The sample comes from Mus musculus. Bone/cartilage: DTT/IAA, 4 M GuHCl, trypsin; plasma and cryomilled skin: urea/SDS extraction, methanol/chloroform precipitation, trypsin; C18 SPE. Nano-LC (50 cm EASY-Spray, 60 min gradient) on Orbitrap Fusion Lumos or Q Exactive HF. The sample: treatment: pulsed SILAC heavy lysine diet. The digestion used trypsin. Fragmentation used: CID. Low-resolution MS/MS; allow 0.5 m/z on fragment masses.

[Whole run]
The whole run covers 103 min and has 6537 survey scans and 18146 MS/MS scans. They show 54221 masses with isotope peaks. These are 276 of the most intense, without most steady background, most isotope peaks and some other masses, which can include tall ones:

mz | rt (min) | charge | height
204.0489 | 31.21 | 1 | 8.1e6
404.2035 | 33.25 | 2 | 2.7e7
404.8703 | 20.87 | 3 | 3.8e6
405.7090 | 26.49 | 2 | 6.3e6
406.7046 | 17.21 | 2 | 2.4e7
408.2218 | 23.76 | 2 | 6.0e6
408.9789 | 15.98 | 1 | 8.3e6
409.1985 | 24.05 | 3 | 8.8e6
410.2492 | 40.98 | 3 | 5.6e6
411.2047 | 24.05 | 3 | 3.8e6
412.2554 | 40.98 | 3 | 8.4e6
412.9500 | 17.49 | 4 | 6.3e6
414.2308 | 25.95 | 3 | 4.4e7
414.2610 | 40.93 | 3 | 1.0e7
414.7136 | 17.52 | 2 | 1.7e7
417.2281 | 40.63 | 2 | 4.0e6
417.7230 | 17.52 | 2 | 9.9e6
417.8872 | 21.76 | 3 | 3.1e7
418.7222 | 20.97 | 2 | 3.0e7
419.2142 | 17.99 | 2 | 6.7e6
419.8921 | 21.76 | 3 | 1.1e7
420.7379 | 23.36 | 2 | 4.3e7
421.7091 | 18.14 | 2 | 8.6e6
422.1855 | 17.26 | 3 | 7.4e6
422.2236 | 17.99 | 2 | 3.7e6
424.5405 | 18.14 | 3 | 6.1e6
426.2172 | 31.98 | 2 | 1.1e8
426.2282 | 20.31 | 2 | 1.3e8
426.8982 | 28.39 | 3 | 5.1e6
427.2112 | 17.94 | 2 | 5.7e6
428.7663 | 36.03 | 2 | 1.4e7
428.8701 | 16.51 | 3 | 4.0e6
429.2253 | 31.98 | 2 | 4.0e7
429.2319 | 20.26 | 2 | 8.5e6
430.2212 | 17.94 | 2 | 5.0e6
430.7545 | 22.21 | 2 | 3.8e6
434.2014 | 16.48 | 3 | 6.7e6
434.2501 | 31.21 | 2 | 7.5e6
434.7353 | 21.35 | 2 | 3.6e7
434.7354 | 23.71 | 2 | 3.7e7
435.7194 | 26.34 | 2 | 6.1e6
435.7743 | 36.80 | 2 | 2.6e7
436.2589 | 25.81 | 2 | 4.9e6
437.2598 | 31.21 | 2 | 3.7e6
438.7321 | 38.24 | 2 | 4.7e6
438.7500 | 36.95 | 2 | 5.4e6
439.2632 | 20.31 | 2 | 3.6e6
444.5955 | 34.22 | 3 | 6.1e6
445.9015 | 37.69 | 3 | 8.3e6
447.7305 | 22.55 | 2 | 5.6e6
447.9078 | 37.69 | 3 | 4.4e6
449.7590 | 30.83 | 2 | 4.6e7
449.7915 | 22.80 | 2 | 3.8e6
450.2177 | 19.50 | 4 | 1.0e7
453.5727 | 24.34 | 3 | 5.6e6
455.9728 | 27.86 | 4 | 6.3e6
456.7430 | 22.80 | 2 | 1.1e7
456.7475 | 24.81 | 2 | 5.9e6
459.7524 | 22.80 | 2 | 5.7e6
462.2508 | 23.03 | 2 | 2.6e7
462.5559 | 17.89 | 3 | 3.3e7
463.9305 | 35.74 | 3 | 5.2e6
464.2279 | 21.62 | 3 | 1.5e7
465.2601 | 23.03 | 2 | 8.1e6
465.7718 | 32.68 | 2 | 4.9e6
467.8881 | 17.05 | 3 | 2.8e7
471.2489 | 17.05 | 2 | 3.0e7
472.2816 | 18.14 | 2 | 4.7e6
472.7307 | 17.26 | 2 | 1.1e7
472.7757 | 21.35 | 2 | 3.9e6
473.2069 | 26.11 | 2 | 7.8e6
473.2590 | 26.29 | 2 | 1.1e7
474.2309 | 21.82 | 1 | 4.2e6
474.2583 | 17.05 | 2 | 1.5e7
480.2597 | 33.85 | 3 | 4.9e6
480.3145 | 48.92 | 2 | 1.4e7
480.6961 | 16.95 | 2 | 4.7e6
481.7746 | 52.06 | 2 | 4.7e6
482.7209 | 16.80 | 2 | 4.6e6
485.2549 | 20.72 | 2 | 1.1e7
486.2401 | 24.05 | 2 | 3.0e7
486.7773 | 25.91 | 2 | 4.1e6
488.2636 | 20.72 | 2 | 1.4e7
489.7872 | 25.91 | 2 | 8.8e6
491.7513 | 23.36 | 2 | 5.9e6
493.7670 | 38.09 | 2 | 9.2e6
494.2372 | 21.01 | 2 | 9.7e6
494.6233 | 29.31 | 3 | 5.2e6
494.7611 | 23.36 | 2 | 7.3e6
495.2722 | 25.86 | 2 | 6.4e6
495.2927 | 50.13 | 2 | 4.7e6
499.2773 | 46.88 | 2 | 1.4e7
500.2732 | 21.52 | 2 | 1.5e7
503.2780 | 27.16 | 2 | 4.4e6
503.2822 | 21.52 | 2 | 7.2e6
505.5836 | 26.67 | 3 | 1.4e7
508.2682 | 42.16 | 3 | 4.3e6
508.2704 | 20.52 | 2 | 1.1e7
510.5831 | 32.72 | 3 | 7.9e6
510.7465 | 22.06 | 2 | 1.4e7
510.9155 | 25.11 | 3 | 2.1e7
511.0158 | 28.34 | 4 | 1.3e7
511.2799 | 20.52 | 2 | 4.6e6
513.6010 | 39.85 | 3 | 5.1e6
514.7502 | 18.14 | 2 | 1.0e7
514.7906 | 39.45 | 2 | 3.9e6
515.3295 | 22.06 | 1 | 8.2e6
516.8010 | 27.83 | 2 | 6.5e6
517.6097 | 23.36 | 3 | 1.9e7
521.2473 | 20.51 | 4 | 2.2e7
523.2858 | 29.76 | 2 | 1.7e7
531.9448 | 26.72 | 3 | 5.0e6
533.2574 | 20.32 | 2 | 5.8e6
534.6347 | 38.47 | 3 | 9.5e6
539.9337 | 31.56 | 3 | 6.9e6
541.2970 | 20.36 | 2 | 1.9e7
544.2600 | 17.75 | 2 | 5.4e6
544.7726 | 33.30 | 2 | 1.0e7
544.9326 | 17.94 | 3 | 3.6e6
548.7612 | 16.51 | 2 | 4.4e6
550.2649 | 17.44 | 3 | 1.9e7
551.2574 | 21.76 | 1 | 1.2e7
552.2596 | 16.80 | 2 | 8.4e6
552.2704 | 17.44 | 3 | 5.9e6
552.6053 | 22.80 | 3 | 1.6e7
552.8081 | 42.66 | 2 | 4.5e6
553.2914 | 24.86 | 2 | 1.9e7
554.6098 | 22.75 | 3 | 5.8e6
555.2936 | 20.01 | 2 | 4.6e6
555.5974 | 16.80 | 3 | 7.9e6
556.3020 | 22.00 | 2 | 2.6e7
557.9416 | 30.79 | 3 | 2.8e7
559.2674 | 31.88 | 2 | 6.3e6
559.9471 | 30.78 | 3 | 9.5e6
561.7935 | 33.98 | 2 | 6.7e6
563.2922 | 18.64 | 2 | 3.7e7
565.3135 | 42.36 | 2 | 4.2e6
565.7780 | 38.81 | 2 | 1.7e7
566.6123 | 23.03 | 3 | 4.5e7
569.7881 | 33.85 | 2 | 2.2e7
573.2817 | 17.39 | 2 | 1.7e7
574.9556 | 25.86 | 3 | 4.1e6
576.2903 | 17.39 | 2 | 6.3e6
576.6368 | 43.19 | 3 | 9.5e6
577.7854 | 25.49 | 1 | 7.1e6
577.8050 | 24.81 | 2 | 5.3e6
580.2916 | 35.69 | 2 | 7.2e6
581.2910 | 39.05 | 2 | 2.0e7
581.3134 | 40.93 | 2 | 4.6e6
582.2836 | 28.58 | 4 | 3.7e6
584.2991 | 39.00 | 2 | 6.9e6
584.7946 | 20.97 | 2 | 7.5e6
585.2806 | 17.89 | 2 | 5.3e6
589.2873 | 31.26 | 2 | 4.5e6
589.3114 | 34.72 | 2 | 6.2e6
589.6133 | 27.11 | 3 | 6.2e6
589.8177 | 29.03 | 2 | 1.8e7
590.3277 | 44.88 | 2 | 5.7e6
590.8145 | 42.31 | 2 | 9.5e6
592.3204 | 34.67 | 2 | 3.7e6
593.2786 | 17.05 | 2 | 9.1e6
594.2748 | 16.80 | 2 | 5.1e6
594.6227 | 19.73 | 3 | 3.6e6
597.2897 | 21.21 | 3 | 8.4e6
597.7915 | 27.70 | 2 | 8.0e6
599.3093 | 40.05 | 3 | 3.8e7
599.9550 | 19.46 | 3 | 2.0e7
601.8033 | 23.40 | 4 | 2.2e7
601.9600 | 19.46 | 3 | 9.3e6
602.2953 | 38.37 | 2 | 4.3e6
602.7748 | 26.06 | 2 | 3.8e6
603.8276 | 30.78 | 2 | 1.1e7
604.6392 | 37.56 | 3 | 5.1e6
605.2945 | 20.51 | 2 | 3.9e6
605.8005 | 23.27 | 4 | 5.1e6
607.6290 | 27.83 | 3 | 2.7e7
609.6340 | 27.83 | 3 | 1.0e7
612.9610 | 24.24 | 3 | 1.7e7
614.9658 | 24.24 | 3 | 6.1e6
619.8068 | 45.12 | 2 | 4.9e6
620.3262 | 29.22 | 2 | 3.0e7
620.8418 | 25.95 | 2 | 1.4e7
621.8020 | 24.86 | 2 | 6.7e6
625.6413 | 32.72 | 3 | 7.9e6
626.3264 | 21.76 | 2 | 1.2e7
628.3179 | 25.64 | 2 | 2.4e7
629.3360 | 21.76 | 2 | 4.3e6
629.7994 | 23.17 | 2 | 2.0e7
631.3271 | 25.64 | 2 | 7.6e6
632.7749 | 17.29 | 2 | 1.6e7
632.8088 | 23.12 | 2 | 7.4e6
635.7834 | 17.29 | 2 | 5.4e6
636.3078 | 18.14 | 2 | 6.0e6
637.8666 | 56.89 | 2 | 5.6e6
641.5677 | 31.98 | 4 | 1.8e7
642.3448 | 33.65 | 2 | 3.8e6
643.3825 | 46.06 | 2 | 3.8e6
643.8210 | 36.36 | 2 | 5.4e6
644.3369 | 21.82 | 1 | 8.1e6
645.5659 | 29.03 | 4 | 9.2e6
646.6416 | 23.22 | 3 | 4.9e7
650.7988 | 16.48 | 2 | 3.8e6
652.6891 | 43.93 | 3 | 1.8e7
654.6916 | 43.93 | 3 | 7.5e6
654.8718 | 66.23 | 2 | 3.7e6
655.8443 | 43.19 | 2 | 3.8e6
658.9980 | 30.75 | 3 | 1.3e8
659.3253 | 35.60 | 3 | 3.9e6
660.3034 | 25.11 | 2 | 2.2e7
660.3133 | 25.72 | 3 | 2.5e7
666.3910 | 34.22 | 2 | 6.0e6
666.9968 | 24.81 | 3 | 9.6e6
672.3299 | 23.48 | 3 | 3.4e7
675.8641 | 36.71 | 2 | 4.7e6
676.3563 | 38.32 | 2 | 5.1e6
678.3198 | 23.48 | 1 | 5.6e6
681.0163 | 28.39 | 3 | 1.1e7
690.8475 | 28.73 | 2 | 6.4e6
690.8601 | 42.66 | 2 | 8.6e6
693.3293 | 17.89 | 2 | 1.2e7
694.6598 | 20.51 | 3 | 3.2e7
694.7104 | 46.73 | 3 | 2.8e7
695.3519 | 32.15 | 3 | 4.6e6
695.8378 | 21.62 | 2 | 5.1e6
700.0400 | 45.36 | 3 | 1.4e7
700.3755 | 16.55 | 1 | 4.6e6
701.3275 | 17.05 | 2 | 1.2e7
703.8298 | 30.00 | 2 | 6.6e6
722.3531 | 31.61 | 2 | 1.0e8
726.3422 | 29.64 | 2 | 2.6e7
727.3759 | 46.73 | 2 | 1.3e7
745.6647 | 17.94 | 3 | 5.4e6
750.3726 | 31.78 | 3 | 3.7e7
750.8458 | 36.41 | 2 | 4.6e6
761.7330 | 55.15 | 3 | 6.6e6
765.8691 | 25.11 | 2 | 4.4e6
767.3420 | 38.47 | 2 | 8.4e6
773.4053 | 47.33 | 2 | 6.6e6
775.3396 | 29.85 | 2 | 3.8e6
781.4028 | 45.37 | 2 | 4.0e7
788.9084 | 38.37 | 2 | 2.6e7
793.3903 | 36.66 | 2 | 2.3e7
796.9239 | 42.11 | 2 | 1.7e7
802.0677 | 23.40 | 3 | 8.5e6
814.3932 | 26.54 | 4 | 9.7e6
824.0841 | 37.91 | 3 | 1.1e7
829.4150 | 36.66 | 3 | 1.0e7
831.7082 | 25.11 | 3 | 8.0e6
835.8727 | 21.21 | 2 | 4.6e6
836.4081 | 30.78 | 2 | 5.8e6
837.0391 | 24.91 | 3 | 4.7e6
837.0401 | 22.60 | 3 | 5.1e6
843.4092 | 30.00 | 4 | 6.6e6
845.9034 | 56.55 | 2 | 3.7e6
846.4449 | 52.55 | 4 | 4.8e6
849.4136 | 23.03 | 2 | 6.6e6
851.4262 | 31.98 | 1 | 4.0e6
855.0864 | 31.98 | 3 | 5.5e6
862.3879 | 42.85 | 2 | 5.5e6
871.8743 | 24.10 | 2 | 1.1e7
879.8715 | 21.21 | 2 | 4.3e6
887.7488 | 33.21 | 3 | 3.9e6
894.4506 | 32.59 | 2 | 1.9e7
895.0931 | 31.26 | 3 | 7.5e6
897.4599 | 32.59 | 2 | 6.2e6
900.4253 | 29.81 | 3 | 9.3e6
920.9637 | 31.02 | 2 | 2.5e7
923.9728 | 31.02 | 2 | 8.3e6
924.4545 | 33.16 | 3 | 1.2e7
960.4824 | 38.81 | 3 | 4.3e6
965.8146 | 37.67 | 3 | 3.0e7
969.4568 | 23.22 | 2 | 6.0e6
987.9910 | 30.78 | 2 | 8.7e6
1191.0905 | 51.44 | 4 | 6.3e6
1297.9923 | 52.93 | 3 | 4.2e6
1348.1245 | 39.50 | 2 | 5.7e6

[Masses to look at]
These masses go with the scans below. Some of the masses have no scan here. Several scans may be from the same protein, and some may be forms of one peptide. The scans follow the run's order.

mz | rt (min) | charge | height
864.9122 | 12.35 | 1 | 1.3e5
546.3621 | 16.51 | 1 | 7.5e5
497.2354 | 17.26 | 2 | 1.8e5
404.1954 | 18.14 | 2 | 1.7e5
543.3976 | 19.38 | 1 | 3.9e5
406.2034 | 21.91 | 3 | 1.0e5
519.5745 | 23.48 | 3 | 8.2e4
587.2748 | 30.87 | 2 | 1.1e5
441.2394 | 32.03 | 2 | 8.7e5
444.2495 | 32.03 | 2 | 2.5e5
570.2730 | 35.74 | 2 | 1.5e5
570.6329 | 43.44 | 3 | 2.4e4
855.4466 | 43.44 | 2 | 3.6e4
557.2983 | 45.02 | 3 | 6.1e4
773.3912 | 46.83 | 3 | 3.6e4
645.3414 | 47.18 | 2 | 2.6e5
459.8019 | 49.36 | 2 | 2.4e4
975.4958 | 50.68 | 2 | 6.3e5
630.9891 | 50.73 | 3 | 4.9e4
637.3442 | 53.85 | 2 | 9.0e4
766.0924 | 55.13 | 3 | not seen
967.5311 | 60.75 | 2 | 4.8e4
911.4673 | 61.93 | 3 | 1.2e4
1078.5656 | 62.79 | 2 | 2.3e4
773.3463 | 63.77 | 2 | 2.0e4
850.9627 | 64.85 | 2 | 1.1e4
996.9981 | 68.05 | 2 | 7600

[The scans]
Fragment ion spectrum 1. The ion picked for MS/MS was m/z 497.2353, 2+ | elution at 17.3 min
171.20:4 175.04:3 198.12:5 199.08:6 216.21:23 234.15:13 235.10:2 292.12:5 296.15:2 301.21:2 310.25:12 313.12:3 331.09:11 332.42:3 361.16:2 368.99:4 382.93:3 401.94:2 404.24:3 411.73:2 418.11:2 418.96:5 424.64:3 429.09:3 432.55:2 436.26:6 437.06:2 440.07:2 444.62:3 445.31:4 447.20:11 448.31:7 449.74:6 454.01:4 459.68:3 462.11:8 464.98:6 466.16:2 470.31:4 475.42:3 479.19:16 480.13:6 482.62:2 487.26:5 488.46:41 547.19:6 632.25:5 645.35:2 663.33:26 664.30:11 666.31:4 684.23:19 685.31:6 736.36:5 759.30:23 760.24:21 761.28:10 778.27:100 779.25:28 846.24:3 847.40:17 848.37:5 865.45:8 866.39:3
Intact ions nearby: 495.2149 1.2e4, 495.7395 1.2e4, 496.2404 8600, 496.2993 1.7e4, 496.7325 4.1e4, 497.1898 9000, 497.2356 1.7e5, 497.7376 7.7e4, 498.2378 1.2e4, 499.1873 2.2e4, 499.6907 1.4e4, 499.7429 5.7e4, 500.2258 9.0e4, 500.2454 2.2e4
Explained peaks:
ion	m/z
y2 +YK	310.25
y3 +H	447.20
y5 +SE	663.33
y6 +D	778.27
b2 +SK	216.21
b3 +D	331.09
b4 +S	418.11
b5 +E	547.19
b6 +H	684.23
b7 +Y	847.40
y2-H2O	292.12
y5-H2O	645.35
b2-H2O	198.12
b2-NH3	199.08
b3-H2O	313.12
b6-H2O	666.31
precursor-H2O^2+	488.46
y5 isotope	664.30
b6 isotope	685.31
y6 isotope	779.25
b7 isotope	848.37
Hits:
- SKDSEHYK, 99%
From: Calsequestrin-1 (Casq1, O09165)

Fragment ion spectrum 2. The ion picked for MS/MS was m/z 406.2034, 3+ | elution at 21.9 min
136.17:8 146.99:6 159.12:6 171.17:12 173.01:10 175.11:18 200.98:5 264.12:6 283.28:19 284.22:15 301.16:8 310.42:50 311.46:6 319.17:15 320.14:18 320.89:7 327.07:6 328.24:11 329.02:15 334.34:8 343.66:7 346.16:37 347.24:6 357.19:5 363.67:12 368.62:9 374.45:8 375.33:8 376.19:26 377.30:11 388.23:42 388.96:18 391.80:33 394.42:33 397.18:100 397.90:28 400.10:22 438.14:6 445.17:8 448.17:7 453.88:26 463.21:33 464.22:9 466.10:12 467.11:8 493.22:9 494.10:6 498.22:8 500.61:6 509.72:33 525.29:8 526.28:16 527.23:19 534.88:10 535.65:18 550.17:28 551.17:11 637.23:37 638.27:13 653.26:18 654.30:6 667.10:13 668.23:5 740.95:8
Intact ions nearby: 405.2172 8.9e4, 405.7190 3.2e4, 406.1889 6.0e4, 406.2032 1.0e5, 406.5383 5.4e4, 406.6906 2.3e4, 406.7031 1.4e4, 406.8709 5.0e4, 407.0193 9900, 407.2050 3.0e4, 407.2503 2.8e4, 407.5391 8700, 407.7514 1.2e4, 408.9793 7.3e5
Explained peaks:
ion	m/z
y1 +K	146.99
y3 +AT	319.17
y4 +G	376.19
y5 +S	463.21
y6 +S	550.17
y9^2+ +REA	453.88
b5	667.10
b5^2+	334.34
y3-H2O	301.16
b10^2+ or y10^2+	535.65
imm(Y)	136.17
y5 isotope	464.22
y6 isotope	551.17
b5 isotope	668.23
Hits:
- FYREASSGATK, 98%
From: Collagen alpha-1(VI) chain (Col6a1, Q04857)

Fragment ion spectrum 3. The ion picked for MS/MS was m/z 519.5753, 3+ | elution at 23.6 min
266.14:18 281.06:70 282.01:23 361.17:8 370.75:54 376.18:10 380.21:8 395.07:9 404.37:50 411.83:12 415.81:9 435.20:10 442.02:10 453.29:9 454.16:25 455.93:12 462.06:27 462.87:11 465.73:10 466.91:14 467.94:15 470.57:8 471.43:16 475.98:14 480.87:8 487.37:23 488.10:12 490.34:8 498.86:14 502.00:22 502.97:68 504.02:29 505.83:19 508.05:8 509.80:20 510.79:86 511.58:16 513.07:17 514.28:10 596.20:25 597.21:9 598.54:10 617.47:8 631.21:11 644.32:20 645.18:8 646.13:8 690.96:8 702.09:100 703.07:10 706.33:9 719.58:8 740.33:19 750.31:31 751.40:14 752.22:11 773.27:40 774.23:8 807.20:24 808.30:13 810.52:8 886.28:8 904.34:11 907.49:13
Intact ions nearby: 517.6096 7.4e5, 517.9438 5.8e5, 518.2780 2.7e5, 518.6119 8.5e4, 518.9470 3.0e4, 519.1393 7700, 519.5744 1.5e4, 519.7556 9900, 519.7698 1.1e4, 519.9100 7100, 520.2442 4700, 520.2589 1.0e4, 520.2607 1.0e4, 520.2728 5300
Explained peaks:
ion	m/z
y3 +GER	361.17
y7^2+	404.37
y13^2+	702.09
b10	904.34
b10-H2O	886.28
y4 or y9^2+	490.34
b8 or y14^2+	750.31
Hits:
- GPP(ox)GPRGDPGYEGER, 30%
From: Collagen alpha-1(VI) chain (Col6a1, Q04857), if the peptide is right

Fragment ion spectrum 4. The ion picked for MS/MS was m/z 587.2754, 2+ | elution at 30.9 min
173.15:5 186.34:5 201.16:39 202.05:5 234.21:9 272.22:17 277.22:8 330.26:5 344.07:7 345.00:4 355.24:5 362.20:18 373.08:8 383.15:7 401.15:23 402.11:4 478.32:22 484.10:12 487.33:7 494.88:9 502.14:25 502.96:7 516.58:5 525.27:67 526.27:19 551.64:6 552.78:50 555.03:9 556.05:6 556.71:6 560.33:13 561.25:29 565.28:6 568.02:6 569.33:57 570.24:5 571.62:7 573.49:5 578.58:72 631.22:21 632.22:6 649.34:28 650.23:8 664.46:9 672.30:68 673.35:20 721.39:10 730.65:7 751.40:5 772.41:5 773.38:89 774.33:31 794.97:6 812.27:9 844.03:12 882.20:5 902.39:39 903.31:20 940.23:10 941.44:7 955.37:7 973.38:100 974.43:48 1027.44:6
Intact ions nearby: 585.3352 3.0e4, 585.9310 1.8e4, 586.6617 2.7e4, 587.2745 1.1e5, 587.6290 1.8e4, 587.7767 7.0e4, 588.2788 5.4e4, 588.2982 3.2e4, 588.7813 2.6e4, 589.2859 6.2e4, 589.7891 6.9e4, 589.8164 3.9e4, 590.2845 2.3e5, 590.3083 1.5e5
Explained peaks:
ion	m/z
y2 +SK	234.21
y3 +Q	362.20
y4 +Y	525.27
y5 +F	672.30
y6 +T	773.38
y7 +E	902.39
y8 +A	973.38
y8^2+	487.33
b2 +AE	201.16
b3 +A	272.22
b4 +E	401.15
b5 +T	502.14
b6 +F	649.34
b7 +Y	812.27
b9 +QS	1027.44
y8-H2O	955.37
y8-H2O^2+	478.32
b4-H2O	383.15
b6-H2O	631.22
a2	173.15
a4	373.08
precursor-H2O^2+	578.58
b4 isotope	402.11
b5 isotope	502.96
y4 isotope	526.27
b6-H2O isotope	632.22
b6 isotope	650.23
y5 isotope	673.35
y6 isotope	774.33
y7 isotope	903.31
y8 isotope	974.43
Hits:
- AEAETFYQSK, 99%
From: Keratin, type II cytoskeletal 1 (Krt1, P04104) (or a close relative)

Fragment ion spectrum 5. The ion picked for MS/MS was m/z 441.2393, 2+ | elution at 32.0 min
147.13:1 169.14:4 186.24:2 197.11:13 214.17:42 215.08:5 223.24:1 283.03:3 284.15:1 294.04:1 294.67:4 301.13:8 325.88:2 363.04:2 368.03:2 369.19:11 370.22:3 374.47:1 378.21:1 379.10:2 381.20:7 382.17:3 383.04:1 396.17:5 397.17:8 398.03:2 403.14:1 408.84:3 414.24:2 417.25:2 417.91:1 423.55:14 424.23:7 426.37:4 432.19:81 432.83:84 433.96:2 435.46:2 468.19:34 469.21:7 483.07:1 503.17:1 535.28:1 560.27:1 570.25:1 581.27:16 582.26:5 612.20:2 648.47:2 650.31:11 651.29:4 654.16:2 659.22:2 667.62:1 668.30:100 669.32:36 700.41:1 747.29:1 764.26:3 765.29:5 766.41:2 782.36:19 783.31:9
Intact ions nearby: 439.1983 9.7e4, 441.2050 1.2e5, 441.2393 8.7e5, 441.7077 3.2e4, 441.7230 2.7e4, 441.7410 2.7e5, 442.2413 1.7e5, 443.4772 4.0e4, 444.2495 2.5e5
Explained peaks:
ion	m/z
y3 +SFK	381.20
y4 +S	468.19
y5 +L	581.27
y6 +S	668.30
y7 +N	782.36
b2 +VN	214.17
b3 +S	301.13
b4 +L	414.24
y6-H2O	650.31
y7-NH3	765.29
b2-NH3	197.11
b3-H2O	283.03
b4-H2O	396.17
b4-NH3	397.17
precursor-H2O^2+	432.19
b4-NH3 isotope	398.03
y4 isotope	469.21
y5 isotope	582.26
y6 isotope	669.32
y7-NH3 isotope	766.41
y7 isotope	783.31
Hits:
- VNSLSSFK, 99%
From: Collagen alpha-2(VI) chain (Col6a2, Q02788)

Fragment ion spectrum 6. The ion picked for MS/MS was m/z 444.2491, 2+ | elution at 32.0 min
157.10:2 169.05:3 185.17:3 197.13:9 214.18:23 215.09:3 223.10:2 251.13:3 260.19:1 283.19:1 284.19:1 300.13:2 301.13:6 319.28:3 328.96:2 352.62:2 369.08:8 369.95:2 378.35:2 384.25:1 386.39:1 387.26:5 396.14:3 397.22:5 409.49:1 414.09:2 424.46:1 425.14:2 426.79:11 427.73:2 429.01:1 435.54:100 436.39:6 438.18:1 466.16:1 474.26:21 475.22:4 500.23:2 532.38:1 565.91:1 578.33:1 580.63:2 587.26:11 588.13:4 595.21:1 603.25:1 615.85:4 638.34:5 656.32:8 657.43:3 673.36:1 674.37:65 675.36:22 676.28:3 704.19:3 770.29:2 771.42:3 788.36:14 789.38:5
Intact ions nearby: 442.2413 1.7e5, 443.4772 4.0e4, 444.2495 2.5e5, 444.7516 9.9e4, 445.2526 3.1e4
Relative to scan 5, the neutral mass is about 6.02 Da heavier. Shared peaks include scan 5's b2, b3 and b4. Moved by the same mass: scan 5's y3 to 387.26, y4 to 474.26, y5 to 587.26, y6 to 674.37, y7 to 788.36.
Explained peaks:
ion	m/z
y3 +SFK(+6)	387.26
y4 +S	474.26
y5 +L	587.26
y6 +S	674.37
y7 +N	788.36
b2 +VN	214.18
b3 +S	301.13
b4 +L	414.09
y6-H2O	656.32
y7-NH3	771.42
b2-NH3	197.13
b4-H2O	396.14
b4-NH3	397.22
precursor-H2O^2+	435.54
y4 isotope	475.22
y5 isotope	588.13
y6 isotope	675.36
y7 isotope	789.38
Hits:
- VNSLSSFK(+6), 99%
From: Collagen alpha-2(VI) chain (Col6a2, Q02788)

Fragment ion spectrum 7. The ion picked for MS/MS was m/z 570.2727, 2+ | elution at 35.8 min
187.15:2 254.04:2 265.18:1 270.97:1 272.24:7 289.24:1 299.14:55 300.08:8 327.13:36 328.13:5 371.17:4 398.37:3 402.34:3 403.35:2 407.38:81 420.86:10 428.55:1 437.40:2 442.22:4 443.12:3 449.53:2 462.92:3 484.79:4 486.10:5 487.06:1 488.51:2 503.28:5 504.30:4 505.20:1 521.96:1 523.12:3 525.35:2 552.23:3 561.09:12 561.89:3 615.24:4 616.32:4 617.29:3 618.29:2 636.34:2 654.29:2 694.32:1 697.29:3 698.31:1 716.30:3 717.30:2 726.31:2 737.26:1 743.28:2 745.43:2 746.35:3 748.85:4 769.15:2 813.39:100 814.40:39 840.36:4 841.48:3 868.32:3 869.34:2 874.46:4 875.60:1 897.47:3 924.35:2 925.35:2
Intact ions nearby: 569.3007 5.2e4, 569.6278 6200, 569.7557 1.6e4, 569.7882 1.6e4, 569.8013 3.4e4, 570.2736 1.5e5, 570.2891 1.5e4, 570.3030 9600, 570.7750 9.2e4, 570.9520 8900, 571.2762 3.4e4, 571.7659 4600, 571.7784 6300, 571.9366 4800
Explained peaks:
ion	m/z
y2 +PR	272.24
y3 +V	371.17
y5 +ED	615.24
y6 +T	716.30
y7 +P	813.39
y7^2+	407.38
b2 +YY	327.13
b7	868.32
y2-H2O	254.04
a2	299.14
a7	840.36
precursor-H2O^2+	561.09
y6 isotope	717.30
y7 isotope	814.40
b7 isotope	869.34
Hits:
- YYPTEDVPR, 99%
From: Large ribosomal subunit protein eL6 (Rpl6, P47911)

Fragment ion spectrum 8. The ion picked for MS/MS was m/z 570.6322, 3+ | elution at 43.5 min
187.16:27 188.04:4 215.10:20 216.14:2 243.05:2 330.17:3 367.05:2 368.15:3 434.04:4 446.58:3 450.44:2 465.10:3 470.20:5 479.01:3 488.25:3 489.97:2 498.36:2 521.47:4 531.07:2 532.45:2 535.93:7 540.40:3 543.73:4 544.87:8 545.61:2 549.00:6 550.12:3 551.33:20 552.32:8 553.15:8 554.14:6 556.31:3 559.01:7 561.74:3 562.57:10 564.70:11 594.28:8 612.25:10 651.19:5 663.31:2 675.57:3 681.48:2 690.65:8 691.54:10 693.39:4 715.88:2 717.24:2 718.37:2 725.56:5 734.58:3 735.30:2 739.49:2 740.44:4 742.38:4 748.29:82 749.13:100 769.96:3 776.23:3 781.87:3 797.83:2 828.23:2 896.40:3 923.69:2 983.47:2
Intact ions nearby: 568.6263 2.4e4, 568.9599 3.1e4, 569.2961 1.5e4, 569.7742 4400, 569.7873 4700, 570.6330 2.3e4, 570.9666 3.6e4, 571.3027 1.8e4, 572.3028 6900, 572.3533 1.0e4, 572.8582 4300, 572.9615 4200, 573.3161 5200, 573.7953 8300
Explained peaks:
ion	m/z
y5	594.28
y6 +V	693.39
y10^2+	612.25
y13^2+ +DSA	748.29
y14^2+ +V	797.83
b2 +DV	215.10
b3 +D	330.17
b5 +SA	488.25
b6 +Y	651.19
a2	187.16
precursor-H2O^3+	564.70
Hits:
- DVDSAYMTK(+6)VELQAK(+6), 99%
From: Keratin, type II cytoskeletal 1 (Krt1, P04104) (or a close relative)

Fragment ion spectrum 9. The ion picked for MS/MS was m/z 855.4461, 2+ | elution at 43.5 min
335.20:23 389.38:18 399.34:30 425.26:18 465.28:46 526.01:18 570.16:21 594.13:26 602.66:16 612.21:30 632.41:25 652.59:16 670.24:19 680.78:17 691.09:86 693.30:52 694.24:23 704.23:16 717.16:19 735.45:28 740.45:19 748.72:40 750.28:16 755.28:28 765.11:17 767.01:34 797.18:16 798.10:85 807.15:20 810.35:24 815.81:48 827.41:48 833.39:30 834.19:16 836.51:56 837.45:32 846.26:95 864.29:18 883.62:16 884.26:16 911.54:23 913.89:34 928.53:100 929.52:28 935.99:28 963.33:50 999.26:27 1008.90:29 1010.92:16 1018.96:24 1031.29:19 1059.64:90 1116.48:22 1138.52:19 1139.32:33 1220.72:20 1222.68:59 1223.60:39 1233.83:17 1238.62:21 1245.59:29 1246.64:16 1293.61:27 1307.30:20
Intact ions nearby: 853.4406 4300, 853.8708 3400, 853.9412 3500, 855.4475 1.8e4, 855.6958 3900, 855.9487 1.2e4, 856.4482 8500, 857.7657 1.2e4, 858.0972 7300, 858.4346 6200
Explained peaks:
ion	m/z
y4	465.28
y6 +VE	693.30
y7 +K(+6)	827.41
y8 +T	928.53
y9 +M	1059.64
y10 +Y	1222.68
y11 +A	1293.61
y12^2+ +S	691.09
y14^2+ +VD	798.10
b10	1116.48
b11 +E	1245.59
y3-NH3	335.20
y8-NH3	911.54
precursor-H2O^2+	846.26
y6 isotope	694.24
y8 isotope	929.52
y10 isotope	1223.60
b11 isotope	1246.64
Hits:
- DVDSAYMTK(+6)VELQAK(+6), 99%
From: Keratin, type II cytoskeletal 1 (Krt1, P04104) (or a close relative)

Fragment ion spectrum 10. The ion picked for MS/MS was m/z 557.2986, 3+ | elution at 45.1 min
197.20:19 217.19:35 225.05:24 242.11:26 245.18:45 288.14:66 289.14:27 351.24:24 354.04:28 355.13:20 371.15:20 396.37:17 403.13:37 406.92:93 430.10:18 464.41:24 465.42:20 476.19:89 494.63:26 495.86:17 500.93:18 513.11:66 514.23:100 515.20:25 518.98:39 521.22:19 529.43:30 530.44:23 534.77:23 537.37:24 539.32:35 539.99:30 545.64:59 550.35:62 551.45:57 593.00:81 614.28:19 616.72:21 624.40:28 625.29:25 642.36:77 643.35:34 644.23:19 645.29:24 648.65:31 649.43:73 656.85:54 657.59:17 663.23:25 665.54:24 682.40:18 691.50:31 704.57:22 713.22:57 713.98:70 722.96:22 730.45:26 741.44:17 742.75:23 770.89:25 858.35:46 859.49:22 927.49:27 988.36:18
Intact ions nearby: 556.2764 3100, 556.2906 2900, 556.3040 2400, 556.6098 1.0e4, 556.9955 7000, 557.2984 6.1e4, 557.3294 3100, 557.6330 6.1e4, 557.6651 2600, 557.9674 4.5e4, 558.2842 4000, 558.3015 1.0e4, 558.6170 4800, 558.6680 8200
Explained peaks:
ion	m/z
y3 +FGK	351.24
y4 +Y	514.23
y5 +K	642.36
y6 +V	741.44
y7^2+ +A	406.92
y8 +D	927.49
y8^2+	464.41
y11^2+ +ASV	593.00
y12^2+ +K	656.85
y13^2+ +L	713.22
y13^3+	476.19
y14^3+ +E	518.98
b2 +DE	245.18
b8	858.35
b8^2+	430.10
y5-H2O	624.40
b5-H2O	539.32
a2	217.19
y4 isotope	515.20
y5 isotope	643.35
b8 isotope	859.49
Hits:
- DELKASVDAVKYFGK, 99%
From: Collagen alpha-1(VI) chain (Col6a1, Q04857)

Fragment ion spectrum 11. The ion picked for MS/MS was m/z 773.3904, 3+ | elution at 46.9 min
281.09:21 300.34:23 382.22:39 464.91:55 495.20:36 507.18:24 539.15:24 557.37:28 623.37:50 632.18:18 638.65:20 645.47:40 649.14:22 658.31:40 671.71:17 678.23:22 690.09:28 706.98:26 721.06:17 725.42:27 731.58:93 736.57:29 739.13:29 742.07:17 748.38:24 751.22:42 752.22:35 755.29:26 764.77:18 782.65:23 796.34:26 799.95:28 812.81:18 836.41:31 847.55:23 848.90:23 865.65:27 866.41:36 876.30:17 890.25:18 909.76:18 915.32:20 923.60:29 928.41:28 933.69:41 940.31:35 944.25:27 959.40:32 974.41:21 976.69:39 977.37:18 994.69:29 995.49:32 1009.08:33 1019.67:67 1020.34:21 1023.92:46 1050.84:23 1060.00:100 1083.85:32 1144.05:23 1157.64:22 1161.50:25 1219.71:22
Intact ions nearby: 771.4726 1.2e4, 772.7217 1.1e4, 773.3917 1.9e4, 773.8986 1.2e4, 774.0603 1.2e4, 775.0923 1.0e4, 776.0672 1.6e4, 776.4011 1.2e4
Explained peaks:
ion	m/z
y3 +AGK(+6)	281.09
y4 +T	382.22
y5 +I	495.20
y6 +Q	623.37
y7 +L	736.57
y8 +E	865.65
y9 +E	994.69
y10 +Y	1157.64
y12^2+ +SK(+6)	690.09
y16^2+	959.40
y17^2+ +E	1023.92
y18^2+ +A	1060.00
y18^3+	706.98
b6	649.14
b8 +YQ	940.31
b10 +SK(+6)	1161.50
b14^2+	848.90
b17^2+ +QIT	1019.67
b19^2+ +AG	1083.85
y8-H2O	847.55
Hits:
- AEAETFYQSK(+6)YEELQITAGK(+6), 99%
From: Keratin, type II cytoskeletal 1 (Krt1, P04104) (or a close relative)

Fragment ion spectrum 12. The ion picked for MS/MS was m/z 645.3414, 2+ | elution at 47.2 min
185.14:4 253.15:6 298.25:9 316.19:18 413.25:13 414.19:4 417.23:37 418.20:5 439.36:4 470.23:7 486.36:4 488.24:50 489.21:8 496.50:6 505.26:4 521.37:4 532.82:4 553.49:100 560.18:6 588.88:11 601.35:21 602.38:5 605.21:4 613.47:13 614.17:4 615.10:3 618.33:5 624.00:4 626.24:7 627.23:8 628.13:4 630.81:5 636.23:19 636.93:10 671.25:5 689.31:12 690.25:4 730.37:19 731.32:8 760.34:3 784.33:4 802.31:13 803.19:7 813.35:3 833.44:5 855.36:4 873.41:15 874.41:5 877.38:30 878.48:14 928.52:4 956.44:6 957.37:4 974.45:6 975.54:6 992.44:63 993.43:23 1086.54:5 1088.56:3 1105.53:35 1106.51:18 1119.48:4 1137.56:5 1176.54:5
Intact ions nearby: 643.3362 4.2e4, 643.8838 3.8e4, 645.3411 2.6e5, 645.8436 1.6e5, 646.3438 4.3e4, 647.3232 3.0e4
Explained peaks:
ion	m/z
y2 +YK(+6)	316.19
y3 +T	417.23
y4 +A	488.24
y5 +I	601.35
y6 +E	730.37
y7 +M(ox)	877.38
y7^2+	439.36
y8 +D	992.44
y9 +L	1105.53
y9^2+	553.49
y10 +A	1176.54
y10^2+	588.88
b2 +LA	185.14
b3 +L	298.25
b4 +D	413.25
b5 +M(ox)	560.18
b6 +E	689.31
b7 +I	802.31
b8 +A	873.41
b10 +TY	1137.56
y4-H2O	470.23
y9-NH3	1088.56
b6-H2O	671.25
b7-H2O	784.33
b8-H2O	855.36
b9-H2O	956.44
b10-H2O	1119.48
precursor-H2O^2+	636.23
b4 isotope	414.19
y3 isotope	418.20
y4 isotope	489.21
y5 isotope	602.38
b6 isotope	690.25
y6 isotope	731.32
b7 isotope	803.19
b8 isotope	874.41
y7 isotope	878.48
b9-H2O isotope	957.37
y8 isotope	993.43
y9 isotope	1106.51
Hits:
- LALDM(ox)EIATYK(+6), 99%
From: Keratin, type II cytoskeletal 1 (Krt1, P04104) (or a close relative)

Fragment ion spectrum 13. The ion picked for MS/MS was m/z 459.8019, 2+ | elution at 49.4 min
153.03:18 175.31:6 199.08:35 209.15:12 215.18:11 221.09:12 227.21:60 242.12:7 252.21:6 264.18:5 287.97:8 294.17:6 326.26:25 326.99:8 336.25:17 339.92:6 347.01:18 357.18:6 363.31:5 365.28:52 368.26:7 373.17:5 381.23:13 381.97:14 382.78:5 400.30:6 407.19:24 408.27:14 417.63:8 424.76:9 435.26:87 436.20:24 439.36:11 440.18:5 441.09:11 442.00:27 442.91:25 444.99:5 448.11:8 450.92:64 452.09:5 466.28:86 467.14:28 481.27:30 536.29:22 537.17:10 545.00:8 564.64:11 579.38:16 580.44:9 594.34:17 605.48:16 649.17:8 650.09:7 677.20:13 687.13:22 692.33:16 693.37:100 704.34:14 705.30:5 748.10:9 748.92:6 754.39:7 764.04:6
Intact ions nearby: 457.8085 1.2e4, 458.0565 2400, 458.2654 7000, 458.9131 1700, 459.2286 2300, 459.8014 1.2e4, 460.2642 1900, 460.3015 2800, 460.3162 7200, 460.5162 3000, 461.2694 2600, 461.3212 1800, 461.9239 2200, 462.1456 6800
Explained peaks:
ion	m/z
y1 +K(+6)	153.03
y2 +V	252.21
y3 +L	365.28
y4 +T	466.28
y5 +L	579.38
y6 +L	692.33
b2 +EP	227.21
b4-H2O	435.26
b5-H2O	536.29
a2	199.08
precursor-H2O^2+	450.92
b4-H2O isotope	436.20
y4 isotope	467.14
b5-H2O isotope	537.17
Hits:
- EPLLTLVK(+6), 99%
From: 26S proteasome non-ATPase regulatory subunit 2 (Psmd2, Q8VDM4)

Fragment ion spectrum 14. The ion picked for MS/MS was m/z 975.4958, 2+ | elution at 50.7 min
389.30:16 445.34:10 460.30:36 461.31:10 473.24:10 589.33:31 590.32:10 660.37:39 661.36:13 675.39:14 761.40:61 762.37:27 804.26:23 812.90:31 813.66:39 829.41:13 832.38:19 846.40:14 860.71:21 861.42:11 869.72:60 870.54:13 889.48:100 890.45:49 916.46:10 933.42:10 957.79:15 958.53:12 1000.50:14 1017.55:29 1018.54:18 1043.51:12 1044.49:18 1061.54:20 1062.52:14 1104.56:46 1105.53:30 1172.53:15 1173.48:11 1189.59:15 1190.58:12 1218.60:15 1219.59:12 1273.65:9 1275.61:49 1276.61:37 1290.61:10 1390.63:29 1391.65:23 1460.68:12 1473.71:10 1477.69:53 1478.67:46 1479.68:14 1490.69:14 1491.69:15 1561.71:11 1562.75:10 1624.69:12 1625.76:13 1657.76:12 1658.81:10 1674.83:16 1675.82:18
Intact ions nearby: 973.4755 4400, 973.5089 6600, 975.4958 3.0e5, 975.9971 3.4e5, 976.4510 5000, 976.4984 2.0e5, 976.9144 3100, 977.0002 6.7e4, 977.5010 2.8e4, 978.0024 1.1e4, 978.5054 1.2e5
Explained peaks:
ion	m/z
y3 +IEK	389.30
y4 +A	460.30
y5 +E	589.33
y6 +A	660.37
y7 +T	761.40
y8 +A	832.38
y9 +G	889.48
y10 +Q	1017.55
y11 +S	1104.56
y12 +N	1218.60
y13 +G	1275.61
y14 +D	1390.63
y15 +S	1477.69
y16 +F	1624.69
y16^2+	812.90
y17^2+ +L	869.72
b4	473.24
b6 +SD	675.39
b8 +GN	846.40
b9 +S	933.42
b10 +Q	1061.54
b12 +GA	1189.59
b13 +T	1290.61
b15 +AE	1490.69
b16 +A	1561.71
b17 +I	1674.83
y10-NH3	1000.50
y15-NH3	1460.68
b8-NH3	829.41
b9-NH3	916.46
b10-H2O	1043.51
b10-NH3	1044.49
b12-NH3	1172.53
b13-NH3	1273.65
b15-NH3	1473.71
b17-NH3	1657.76
a4 or y9^2+	445.34
y4 isotope	461.31
y5 isotope	590.32
y6 isotope	661.36
y7 isotope	762.37
y9 isotope	890.45
y10 isotope	1018.54
b10 isotope	1062.52
y11 isotope	1105.53
b12-NH3 isotope	1173.48
b12 isotope	1190.58
y12 isotope	1219.59
y13 isotope	1276.61
y14 isotope	1391.65
y15 isotope	1478.67
b15 isotope	1491.69
b16 isotope	1562.75
y16 isotope	1625.76
b17-NH3 isotope	1658.81
b17 isotope	1675.82
Hits:
- VLLFSDGNSQGATAEAIEK, 99%
From: Collagen alpha-1(VI) chain (Col6a1, Q04857)

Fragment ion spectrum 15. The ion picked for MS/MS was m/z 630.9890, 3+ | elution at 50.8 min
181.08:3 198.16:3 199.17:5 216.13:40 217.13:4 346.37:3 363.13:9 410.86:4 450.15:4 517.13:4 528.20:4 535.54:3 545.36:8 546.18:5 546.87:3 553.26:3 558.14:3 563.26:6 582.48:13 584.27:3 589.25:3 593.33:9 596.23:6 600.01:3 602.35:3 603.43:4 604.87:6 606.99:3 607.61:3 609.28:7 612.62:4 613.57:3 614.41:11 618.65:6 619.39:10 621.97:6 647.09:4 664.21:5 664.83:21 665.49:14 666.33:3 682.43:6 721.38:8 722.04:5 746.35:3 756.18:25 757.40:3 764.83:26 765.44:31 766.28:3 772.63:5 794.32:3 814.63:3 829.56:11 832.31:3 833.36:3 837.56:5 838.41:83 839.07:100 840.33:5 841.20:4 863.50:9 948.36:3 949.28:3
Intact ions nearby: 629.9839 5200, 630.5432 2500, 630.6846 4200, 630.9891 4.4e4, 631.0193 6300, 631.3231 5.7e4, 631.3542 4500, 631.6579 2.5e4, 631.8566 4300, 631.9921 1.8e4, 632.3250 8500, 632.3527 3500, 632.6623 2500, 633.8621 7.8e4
Explained peaks:
ion	m/z
y6	746.35
y10^2+	614.41
y11^2+ +T	664.83
y12^2+ +L	721.38
y13^2+ +S	764.83
y14^2+ +F	838.41
b2 +SQ	216.13
b3 +F	363.13
b4 +S	450.15
b5 +L	563.26
b6 +T	664.21
b15^2+	863.50
y13-H2O^2+	756.18
y14-H2O^2+	829.56
Hits:
- SQFSLTNGM(ox)YPHK(+6)LVF, 80%
- SQFSLTNGMYP(ox)HK(+6)LVF, 15%
Same sequence; the site is what is uncertain.
From: Large ribosomal subunit protein eL6 (Rpl6, P47911)

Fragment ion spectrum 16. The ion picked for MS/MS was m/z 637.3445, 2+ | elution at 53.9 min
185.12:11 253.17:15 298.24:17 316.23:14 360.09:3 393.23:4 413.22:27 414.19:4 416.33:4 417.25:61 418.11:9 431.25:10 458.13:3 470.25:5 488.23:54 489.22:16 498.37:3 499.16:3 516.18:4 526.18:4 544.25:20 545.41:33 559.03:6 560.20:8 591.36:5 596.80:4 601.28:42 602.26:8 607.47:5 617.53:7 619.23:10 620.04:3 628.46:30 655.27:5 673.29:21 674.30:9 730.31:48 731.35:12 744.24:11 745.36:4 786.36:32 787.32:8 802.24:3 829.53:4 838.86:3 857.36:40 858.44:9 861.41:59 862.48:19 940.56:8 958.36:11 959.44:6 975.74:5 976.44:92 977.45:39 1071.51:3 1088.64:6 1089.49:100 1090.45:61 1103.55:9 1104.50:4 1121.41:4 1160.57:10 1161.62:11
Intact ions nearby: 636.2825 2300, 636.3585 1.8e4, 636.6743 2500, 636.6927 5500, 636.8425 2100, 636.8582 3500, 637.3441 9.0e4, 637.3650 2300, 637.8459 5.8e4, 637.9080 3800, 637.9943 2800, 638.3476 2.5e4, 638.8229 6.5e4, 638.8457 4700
Relative to scan 12, the neutral mass is about 15.99 Da lighter. Recurring here: that scan's b2, b3, b4, y2, y3, y4, y5 and y6. Moved by the same mass: scan 12's b5 to 544.25, b6 to 673.29, b7 to 786.36, b8 to 857.36, b10 to 1121.41.
Explained peaks:
ion	m/z
y2 +YK(+6)	316.23
y3 +T	417.25
y4 +A	488.23
y5 +I	601.28
y6 +E	730.31
y7 +M	861.41
y7^2+	431.25
y8 +D	976.44
y9 +L	1089.49
y9^2+	545.41
y10 +A	1160.57
b2 +LA	185.12
b3 +L	298.24
b4 +D	413.22
b5 +M	544.25
b6 +E	673.29
b7 +I	786.36
b8 +A	857.36
b9 +T	958.36
b10 +Y	1121.41
y4-H2O	470.25
y9-H2O	1071.51
b5-H2O	526.18
b6-H2O	655.27
b9-H2O	940.56
b10-H2O	1103.55
a5	516.18
precursor-H2O^2+	628.46
b4 isotope	414.19
y3 isotope	418.11
y4 isotope	489.22
y5 isotope	602.26
b6 isotope	674.30
y6 isotope	731.35
b7 isotope	787.32
b8 isotope	858.44
y7 isotope	862.48
y8 isotope	977.45
y9 isotope	1090.45
Hits:
- LALDMEIATYK(+6), 99%
From: Keratin, type II cytoskeletal 1 (Krt1, P04104) (or a close relative)

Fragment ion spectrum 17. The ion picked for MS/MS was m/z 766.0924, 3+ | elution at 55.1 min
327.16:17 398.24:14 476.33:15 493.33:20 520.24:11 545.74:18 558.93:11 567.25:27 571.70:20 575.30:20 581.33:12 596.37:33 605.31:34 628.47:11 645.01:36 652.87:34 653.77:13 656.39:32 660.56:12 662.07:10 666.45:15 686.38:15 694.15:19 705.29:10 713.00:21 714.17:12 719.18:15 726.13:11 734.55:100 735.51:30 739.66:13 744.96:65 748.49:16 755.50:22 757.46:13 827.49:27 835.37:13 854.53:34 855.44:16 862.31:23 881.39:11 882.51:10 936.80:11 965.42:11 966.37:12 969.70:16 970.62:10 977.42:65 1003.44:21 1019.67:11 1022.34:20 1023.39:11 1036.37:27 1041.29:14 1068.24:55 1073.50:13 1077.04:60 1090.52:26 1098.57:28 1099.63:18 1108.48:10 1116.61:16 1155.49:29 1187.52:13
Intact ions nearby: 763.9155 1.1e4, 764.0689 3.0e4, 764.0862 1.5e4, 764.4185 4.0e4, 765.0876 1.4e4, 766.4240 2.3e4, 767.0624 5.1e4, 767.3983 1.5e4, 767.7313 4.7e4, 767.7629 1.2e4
Explained peaks:
ion	m/z
y5	581.33
y7 +DM	827.49
y10 +GDV	1098.57
y11 +G	1155.49
y14^2+ +VAV	713.00
b4	476.33
b5 +V	575.30
b11^2+	571.70
b19^2+	965.42
b20^2+ +L	1022.34
b7-H2O	755.50
b8-H2O	854.53
b8-H2O isotope	855.44
y10 isotope	1099.63
Hits:
- K(+6)QNVVPTVVAVGGDVDMDVLTK(+6), 99%
From: Collagen alpha-2(VI) chain (Col6a2, Q02788)

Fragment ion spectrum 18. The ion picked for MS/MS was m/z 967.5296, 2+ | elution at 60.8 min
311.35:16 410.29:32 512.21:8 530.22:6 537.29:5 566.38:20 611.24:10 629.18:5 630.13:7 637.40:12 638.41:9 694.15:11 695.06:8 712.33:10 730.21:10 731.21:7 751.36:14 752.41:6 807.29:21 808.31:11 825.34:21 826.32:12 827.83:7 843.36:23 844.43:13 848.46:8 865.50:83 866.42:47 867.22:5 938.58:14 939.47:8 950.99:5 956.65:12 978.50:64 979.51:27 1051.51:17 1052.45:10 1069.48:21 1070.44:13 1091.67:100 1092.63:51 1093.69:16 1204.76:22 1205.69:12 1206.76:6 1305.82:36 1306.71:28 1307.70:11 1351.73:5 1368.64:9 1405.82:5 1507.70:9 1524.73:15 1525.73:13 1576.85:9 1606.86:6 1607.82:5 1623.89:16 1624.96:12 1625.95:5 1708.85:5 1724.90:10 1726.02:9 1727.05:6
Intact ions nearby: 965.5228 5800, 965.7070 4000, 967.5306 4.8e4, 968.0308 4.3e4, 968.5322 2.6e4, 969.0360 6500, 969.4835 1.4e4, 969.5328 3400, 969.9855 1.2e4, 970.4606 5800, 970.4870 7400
Explained peaks:
ion	m/z
y3 +TGK(+6)	311.35
y4 +V	410.29
y6 +GV	566.38
y7 +A	637.40
y8 +N	751.36
y9 +N	865.50
y10 +I	978.50
y11 +L	1091.67
y12 +I	1204.76
y13 +T	1305.82
y16 +GDV	1576.85
b5	530.22
b6 +V	629.18
b7 +T	730.21
b8 +I	843.36
b9 +L	956.65
b10 +I	1069.48
b13 +NNA	1368.64
b15 +GV	1524.73
b16 +V	1623.89
b17 +T	1724.90
y9-NH3	848.46
y11-H2O^2+	537.29
y14-H2O^2+	694.15
b5-H2O	512.21
b6-H2O	611.24
b7-H2O	712.33
b8-H2O	825.34
b9-H2O	938.58
b10-H2O	1051.51
b13-NH3	1351.73
b15-NH3	1507.70
b16-NH3	1606.86
y8 isotope	752.41
b8-H2O isotope	826.32
b8 isotope	844.43
y9 isotope	866.42
b9-H2O isotope	939.47
y10 isotope	979.51
b10-H2O isotope	1052.45
b10 isotope	1070.44
y11 isotope	1092.63
y12 isotope	1205.69
y13 isotope	1306.71
b15 isotope	1525.73
b16-NH3 isotope	1607.82
b16 isotope	1624.96
b17 isotope	1726.02
Hits:
- EEVGDVTILINNAGVVTGK(+6), 99%
From: Short-chain dehydrogenase/reductase family 16C member 6 (Sdr16c6, Q05A13)

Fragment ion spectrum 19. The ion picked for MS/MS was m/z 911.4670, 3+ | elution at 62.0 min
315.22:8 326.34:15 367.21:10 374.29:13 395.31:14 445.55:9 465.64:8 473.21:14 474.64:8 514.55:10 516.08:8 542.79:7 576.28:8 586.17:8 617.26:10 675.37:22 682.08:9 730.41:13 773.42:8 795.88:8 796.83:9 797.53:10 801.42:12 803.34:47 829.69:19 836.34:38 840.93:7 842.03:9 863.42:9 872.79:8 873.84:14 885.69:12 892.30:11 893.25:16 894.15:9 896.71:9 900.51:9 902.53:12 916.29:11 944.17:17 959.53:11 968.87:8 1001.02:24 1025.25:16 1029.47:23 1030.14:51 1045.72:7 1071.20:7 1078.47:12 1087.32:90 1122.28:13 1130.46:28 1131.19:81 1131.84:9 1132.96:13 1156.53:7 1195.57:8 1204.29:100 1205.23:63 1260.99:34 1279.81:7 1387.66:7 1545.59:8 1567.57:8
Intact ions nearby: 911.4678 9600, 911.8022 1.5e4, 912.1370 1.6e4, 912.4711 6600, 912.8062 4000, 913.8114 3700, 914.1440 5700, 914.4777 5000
Compared with scan 14, this peptide measures about 782.40 Da heavier. Shared peaks include scan 14's b4 and b6. Moved by the same mass, divided by the ion's charge: scan 14's y16^2+ to 1204.29 (y23^2+ here), y17^2+ to 1260.99 (y24^2+ here).
Explained peaks:
ion	m/z
y3 +AQR	374.29
y6 +VQE	730.41
y7 +A	801.42
y16^2+	836.34
y17^2+ +Q	900.51
y18^2+ +S	944.17
y19^2+ +N	1001.02
y20^2+ +G	1029.47
y21^2+ +D	1087.32
y22^2+ +S	1130.46
y23^2+ +F	1204.29
y23^3+	803.34
y24^2+ +L	1260.99
y24^3+	840.93
b3 +VLL	326.34
b4 +F	473.21
b6 +SD	675.37
b18^2+	902.53
b25^2+	1279.81
Hits:
- VLLFSDGNSQGATAEAIEKAVQEAQR, 99%
From: Collagen alpha-1(VI) chain (Col6a1, Q04857)

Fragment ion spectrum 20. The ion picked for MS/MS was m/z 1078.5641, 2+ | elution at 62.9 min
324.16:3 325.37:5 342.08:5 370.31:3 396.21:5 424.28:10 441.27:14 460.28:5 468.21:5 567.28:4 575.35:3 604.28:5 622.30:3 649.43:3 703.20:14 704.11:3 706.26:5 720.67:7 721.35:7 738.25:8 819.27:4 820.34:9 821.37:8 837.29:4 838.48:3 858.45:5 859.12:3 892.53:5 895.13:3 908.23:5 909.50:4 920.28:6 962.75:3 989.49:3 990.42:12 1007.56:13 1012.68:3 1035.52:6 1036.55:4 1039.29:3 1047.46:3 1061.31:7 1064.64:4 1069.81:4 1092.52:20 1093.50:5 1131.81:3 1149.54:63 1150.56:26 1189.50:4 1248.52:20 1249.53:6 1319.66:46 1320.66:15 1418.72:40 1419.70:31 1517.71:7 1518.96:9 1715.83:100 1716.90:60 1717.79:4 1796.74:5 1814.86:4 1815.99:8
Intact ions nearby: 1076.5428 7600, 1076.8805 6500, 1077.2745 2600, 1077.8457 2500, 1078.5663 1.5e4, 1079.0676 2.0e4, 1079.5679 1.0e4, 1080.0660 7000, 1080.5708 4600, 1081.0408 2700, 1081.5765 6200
Explained peaks:
ion	m/z
y4	460.28
y5 +D	575.35
y6 +M	706.26
y7 +D	821.37
y9 +DV	1035.52
y10 +G	1092.52
y11 +G	1149.54
y12 +V	1248.52
y13 +A	1319.66
y14 +V	1418.72
y15 +V	1517.71
y17 +PT	1715.83
y17^2+	858.45
y18 +V	1814.86
b3 +QNV	342.08
b4 +V	441.27
b7 +PTV	738.25
b10 +VAV	1007.56
b11 +G	1064.64
b3-H2O	324.16
b4-NH3	424.28
b6-NH3	622.30
b7-NH3	721.35
b8-NH3	820.34
b10-H2O	989.49
b10-NH3	990.42
b11-NH3	1047.46
y10 isotope	1093.50
y11 isotope	1150.56
y12 isotope	1249.53
y13 isotope	1320.66
y14 isotope	1419.70
y17 isotope	1716.90
Hits:
- QNVVPTVVAVGGDVDMDVLTK, 99%
From: Collagen alpha-2(VI) chain (Col6a2, Q02788)

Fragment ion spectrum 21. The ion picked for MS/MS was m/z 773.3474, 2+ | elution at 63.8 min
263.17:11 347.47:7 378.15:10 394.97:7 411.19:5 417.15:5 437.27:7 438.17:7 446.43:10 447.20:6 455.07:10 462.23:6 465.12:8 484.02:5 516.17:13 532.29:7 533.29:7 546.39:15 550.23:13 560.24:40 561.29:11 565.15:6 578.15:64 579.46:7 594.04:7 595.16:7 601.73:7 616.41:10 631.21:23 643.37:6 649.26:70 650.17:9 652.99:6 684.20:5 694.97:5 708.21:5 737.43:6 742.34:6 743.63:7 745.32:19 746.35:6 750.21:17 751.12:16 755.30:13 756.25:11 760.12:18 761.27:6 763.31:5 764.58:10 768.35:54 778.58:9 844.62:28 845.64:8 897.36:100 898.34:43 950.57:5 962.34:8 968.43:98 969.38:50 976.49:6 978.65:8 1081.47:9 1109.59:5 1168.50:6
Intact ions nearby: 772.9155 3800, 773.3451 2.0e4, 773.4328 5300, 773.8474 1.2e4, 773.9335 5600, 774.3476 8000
Explained peaks:
ion	m/z
y3 +FDR	437.27
y6 +PSF	768.35
y7 +Q(deam)	897.36
y8 +A	968.43
y9 +L	1081.47
y10 +S	1168.50
b2 +DF	263.17
b3 +D	378.15
b4 +S	465.12
b5 +L	578.15
b6 +A	649.26
b9 +Q(deam)PS	962.34
b10 +F	1109.59
b5-H2O	560.24
b6-H2O	631.21
a5	550.23
precursor-H2O^2+	764.58
b5-H2O isotope	561.29
b6 isotope	650.17
y7 isotope	898.34
y8 isotope	969.38
Hits:
- DFDSLAQ(deam)PSFFDR, 99%
From: Collagen alpha-2(VI) chain (Col6a2, Q02788)

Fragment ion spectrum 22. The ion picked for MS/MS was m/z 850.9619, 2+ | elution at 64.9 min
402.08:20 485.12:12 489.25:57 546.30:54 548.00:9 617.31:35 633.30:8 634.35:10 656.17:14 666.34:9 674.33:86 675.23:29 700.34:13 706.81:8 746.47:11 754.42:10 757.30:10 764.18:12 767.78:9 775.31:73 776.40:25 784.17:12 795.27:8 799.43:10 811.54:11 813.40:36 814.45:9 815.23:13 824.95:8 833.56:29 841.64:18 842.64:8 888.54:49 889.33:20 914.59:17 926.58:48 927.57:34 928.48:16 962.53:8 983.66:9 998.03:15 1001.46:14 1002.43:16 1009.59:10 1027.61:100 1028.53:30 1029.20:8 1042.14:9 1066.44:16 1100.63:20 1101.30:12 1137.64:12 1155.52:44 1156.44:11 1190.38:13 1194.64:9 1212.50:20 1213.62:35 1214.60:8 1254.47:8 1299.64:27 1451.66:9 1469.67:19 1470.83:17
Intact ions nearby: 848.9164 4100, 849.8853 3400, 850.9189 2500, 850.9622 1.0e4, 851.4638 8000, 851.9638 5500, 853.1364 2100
Explained peaks:
ion	m/z
y4	402.08
y5 +S	489.25
y6 +G	546.30
y7 +A	617.31
y8 +G	674.33
y9 +T	775.31
y10 +I	888.54
y11 +L	1001.46
y12 +V	1100.63
y13 +I	1213.62
b7	700.34
b8 +L	813.40
b9 +I	926.58
b10 +T	1027.61
b12 +GA	1155.52
b13 +G	1212.50
b14 +S	1299.64
b16 +GL	1469.67
y9-H2O	757.30
b8-H2O	795.27
b10-H2O	1009.59
b11-H2O	1066.44
b12-H2O	1137.64
b13-H2O	1194.64
b16-H2O	1451.66
y8 isotope	675.23
y9 isotope	776.40
b8 isotope	814.45
b9 isotope	927.57
b10 isotope	1028.53
b12 isotope	1156.44
y13 isotope	1214.60
b16 isotope	1470.83
Hits:
- DVSGEIVLITGAGSGLGR, 99%
From: Short-chain dehydrogenase/reductase family 16C member 6 (Sdr16c6, Q05A13)

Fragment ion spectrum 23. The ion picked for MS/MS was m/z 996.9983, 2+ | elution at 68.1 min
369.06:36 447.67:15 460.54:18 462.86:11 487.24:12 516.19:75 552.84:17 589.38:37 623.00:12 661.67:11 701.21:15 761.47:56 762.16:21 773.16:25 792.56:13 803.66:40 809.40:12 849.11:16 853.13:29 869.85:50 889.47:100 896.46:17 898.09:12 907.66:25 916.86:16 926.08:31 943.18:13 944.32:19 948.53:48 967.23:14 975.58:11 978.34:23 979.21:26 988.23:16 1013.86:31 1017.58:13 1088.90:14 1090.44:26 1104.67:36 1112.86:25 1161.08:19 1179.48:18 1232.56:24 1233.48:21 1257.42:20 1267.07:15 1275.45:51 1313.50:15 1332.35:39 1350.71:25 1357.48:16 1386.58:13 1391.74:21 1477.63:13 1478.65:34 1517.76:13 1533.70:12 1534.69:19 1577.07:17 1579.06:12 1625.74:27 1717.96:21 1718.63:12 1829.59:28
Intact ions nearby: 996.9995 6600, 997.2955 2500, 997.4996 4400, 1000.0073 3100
Relative to scan 14, the neutral mass is about 43.00 Da heavier. The peaks in common include that scan's y4, y5, y7, y10, y11, y13, y15 and y17^2+. Moved by the same mass: that scan's b4 to 516.19, b12 to 1232.56, b15 to 1533.70, b17 to 1717.96.
Explained peaks:
ion	m/z
y4	460.54
y5 +E	589.38
y7 +TA	761.47
y10 +QGA	1017.58
y11 +S	1104.67
y11^2+	552.84
y13 +GN	1275.45
y15 +SD	1477.63
y17^2+ +LF	869.85
y18^2+ +L	926.08
b3 +(carb)-VLL	369.06
b4 +F	516.19
b12	1232.56
b15 +TAE	1533.70
b17 +AI	1717.96
b14-H2O	1386.58
y9 or b8	889.47
precursor-H2O^2+	988.23
b12 isotope	1233.48
Hits:
- (carb)-VLLFSDGNSQGATAEAIEK, 90%
From: Collagen alpha-1(VI) chain (Col6a1, Q04857)

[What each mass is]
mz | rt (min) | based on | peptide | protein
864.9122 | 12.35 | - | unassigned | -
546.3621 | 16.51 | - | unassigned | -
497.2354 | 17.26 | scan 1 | SKDSEHYK | Casq1
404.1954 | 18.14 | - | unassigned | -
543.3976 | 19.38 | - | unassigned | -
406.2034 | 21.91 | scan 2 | FYREASSGATK | Col6a1
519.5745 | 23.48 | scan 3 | GPP(ox)GPRGDPGYEGER (only a guess) | Col6a1, if the peptide is right
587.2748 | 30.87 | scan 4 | AEAETFYQSK | Krt1 (or a close relative)
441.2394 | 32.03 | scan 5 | VNSLSSFK | Col6a2
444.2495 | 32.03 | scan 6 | VNSLSSFK(+6) | Col6a2
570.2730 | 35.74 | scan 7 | YYPTEDVPR | Rpl6
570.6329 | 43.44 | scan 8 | DVDSAYMTK(+6)VELQAK(+6) | Krt1 (or a close relative)
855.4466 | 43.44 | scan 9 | DVDSAYMTK(+6)VELQAK(+6) | Krt1 (or a close relative)
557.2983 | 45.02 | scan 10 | DELKASVDAVKYFGK | Col6a1
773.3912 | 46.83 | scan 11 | AEAETFYQSK(+6)YEELQITAGK(+6) | Krt1 (or a close relative)
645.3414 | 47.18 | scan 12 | LALDM(ox)EIATYK(+6) | Krt1 (or a close relative)
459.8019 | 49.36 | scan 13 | EPLLTLVK(+6) | Psmd2
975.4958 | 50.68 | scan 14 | VLLFSDGNSQGATAEAIEK | Col6a1
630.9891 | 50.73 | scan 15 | SQFSLTNGM(ox)YPHK(+6)LVF (site uncertain) | Rpl6
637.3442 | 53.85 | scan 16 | LALDMEIATYK(+6) | Krt1 (or a close relative)
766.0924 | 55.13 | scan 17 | K(+6)QNVVPTVVAVGGDVDMDVLTK(+6) | Col6a2
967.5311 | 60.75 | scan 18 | EEVGDVTILINNAGVVTGK(+6) | Sdr16c6
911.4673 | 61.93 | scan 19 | VLLFSDGNSQGATAEAIEKAVQEAQR | Col6a1
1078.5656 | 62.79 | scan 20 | QNVVPTVVAVGGDVDMDVLTK | Col6a2
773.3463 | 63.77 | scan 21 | DFDSLAQ(deam)PSFFDR | Col6a2
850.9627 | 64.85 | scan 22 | DVSGEIVLITGAGSGLGR | Sdr16c6
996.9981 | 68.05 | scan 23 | (carb)-VLLFSDGNSQGATAEAIEK | Col6a1

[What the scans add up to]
- Scans 2, 10, 14, 19 and 23: 4 peptides of Collagen alpha-1(VI) chain (Col6a1, Q04857). These scans cover residues 110-124, 923-933 and 936-961 of its 1025 residues. Scan 3 may belong here too.
- Scans 4, 8, 9, 11, 12 and 16: 4 peptides of Keratin, type II cytoskeletal 1 (Krt1, P04104). These scans cover residues 298-312, 375-394 and 481-491 of its 637 residues.
- Scans 5, 6, 17, 20 and 21: 4 peptides of Collagen alpha-2(VI) chain (Col6a2, Q02788). These scans cover residues 696-703, 981-1002 and 1016-1028 of its 1034 residues.
- Scans 7 and 15: 2 peptides of Large ribosomal subunit protein eL6 (Rpl6, P47911). These scans cover residues 123-131 and 281-296 of its 296 residues.
- Scans 18 and 22: 2 peptides of Short-chain dehydrogenase/reductase family 16C member 6 (Sdr16c6, Q05A13). These scans cover residues 33-50 and 110-128 of its 316 residues.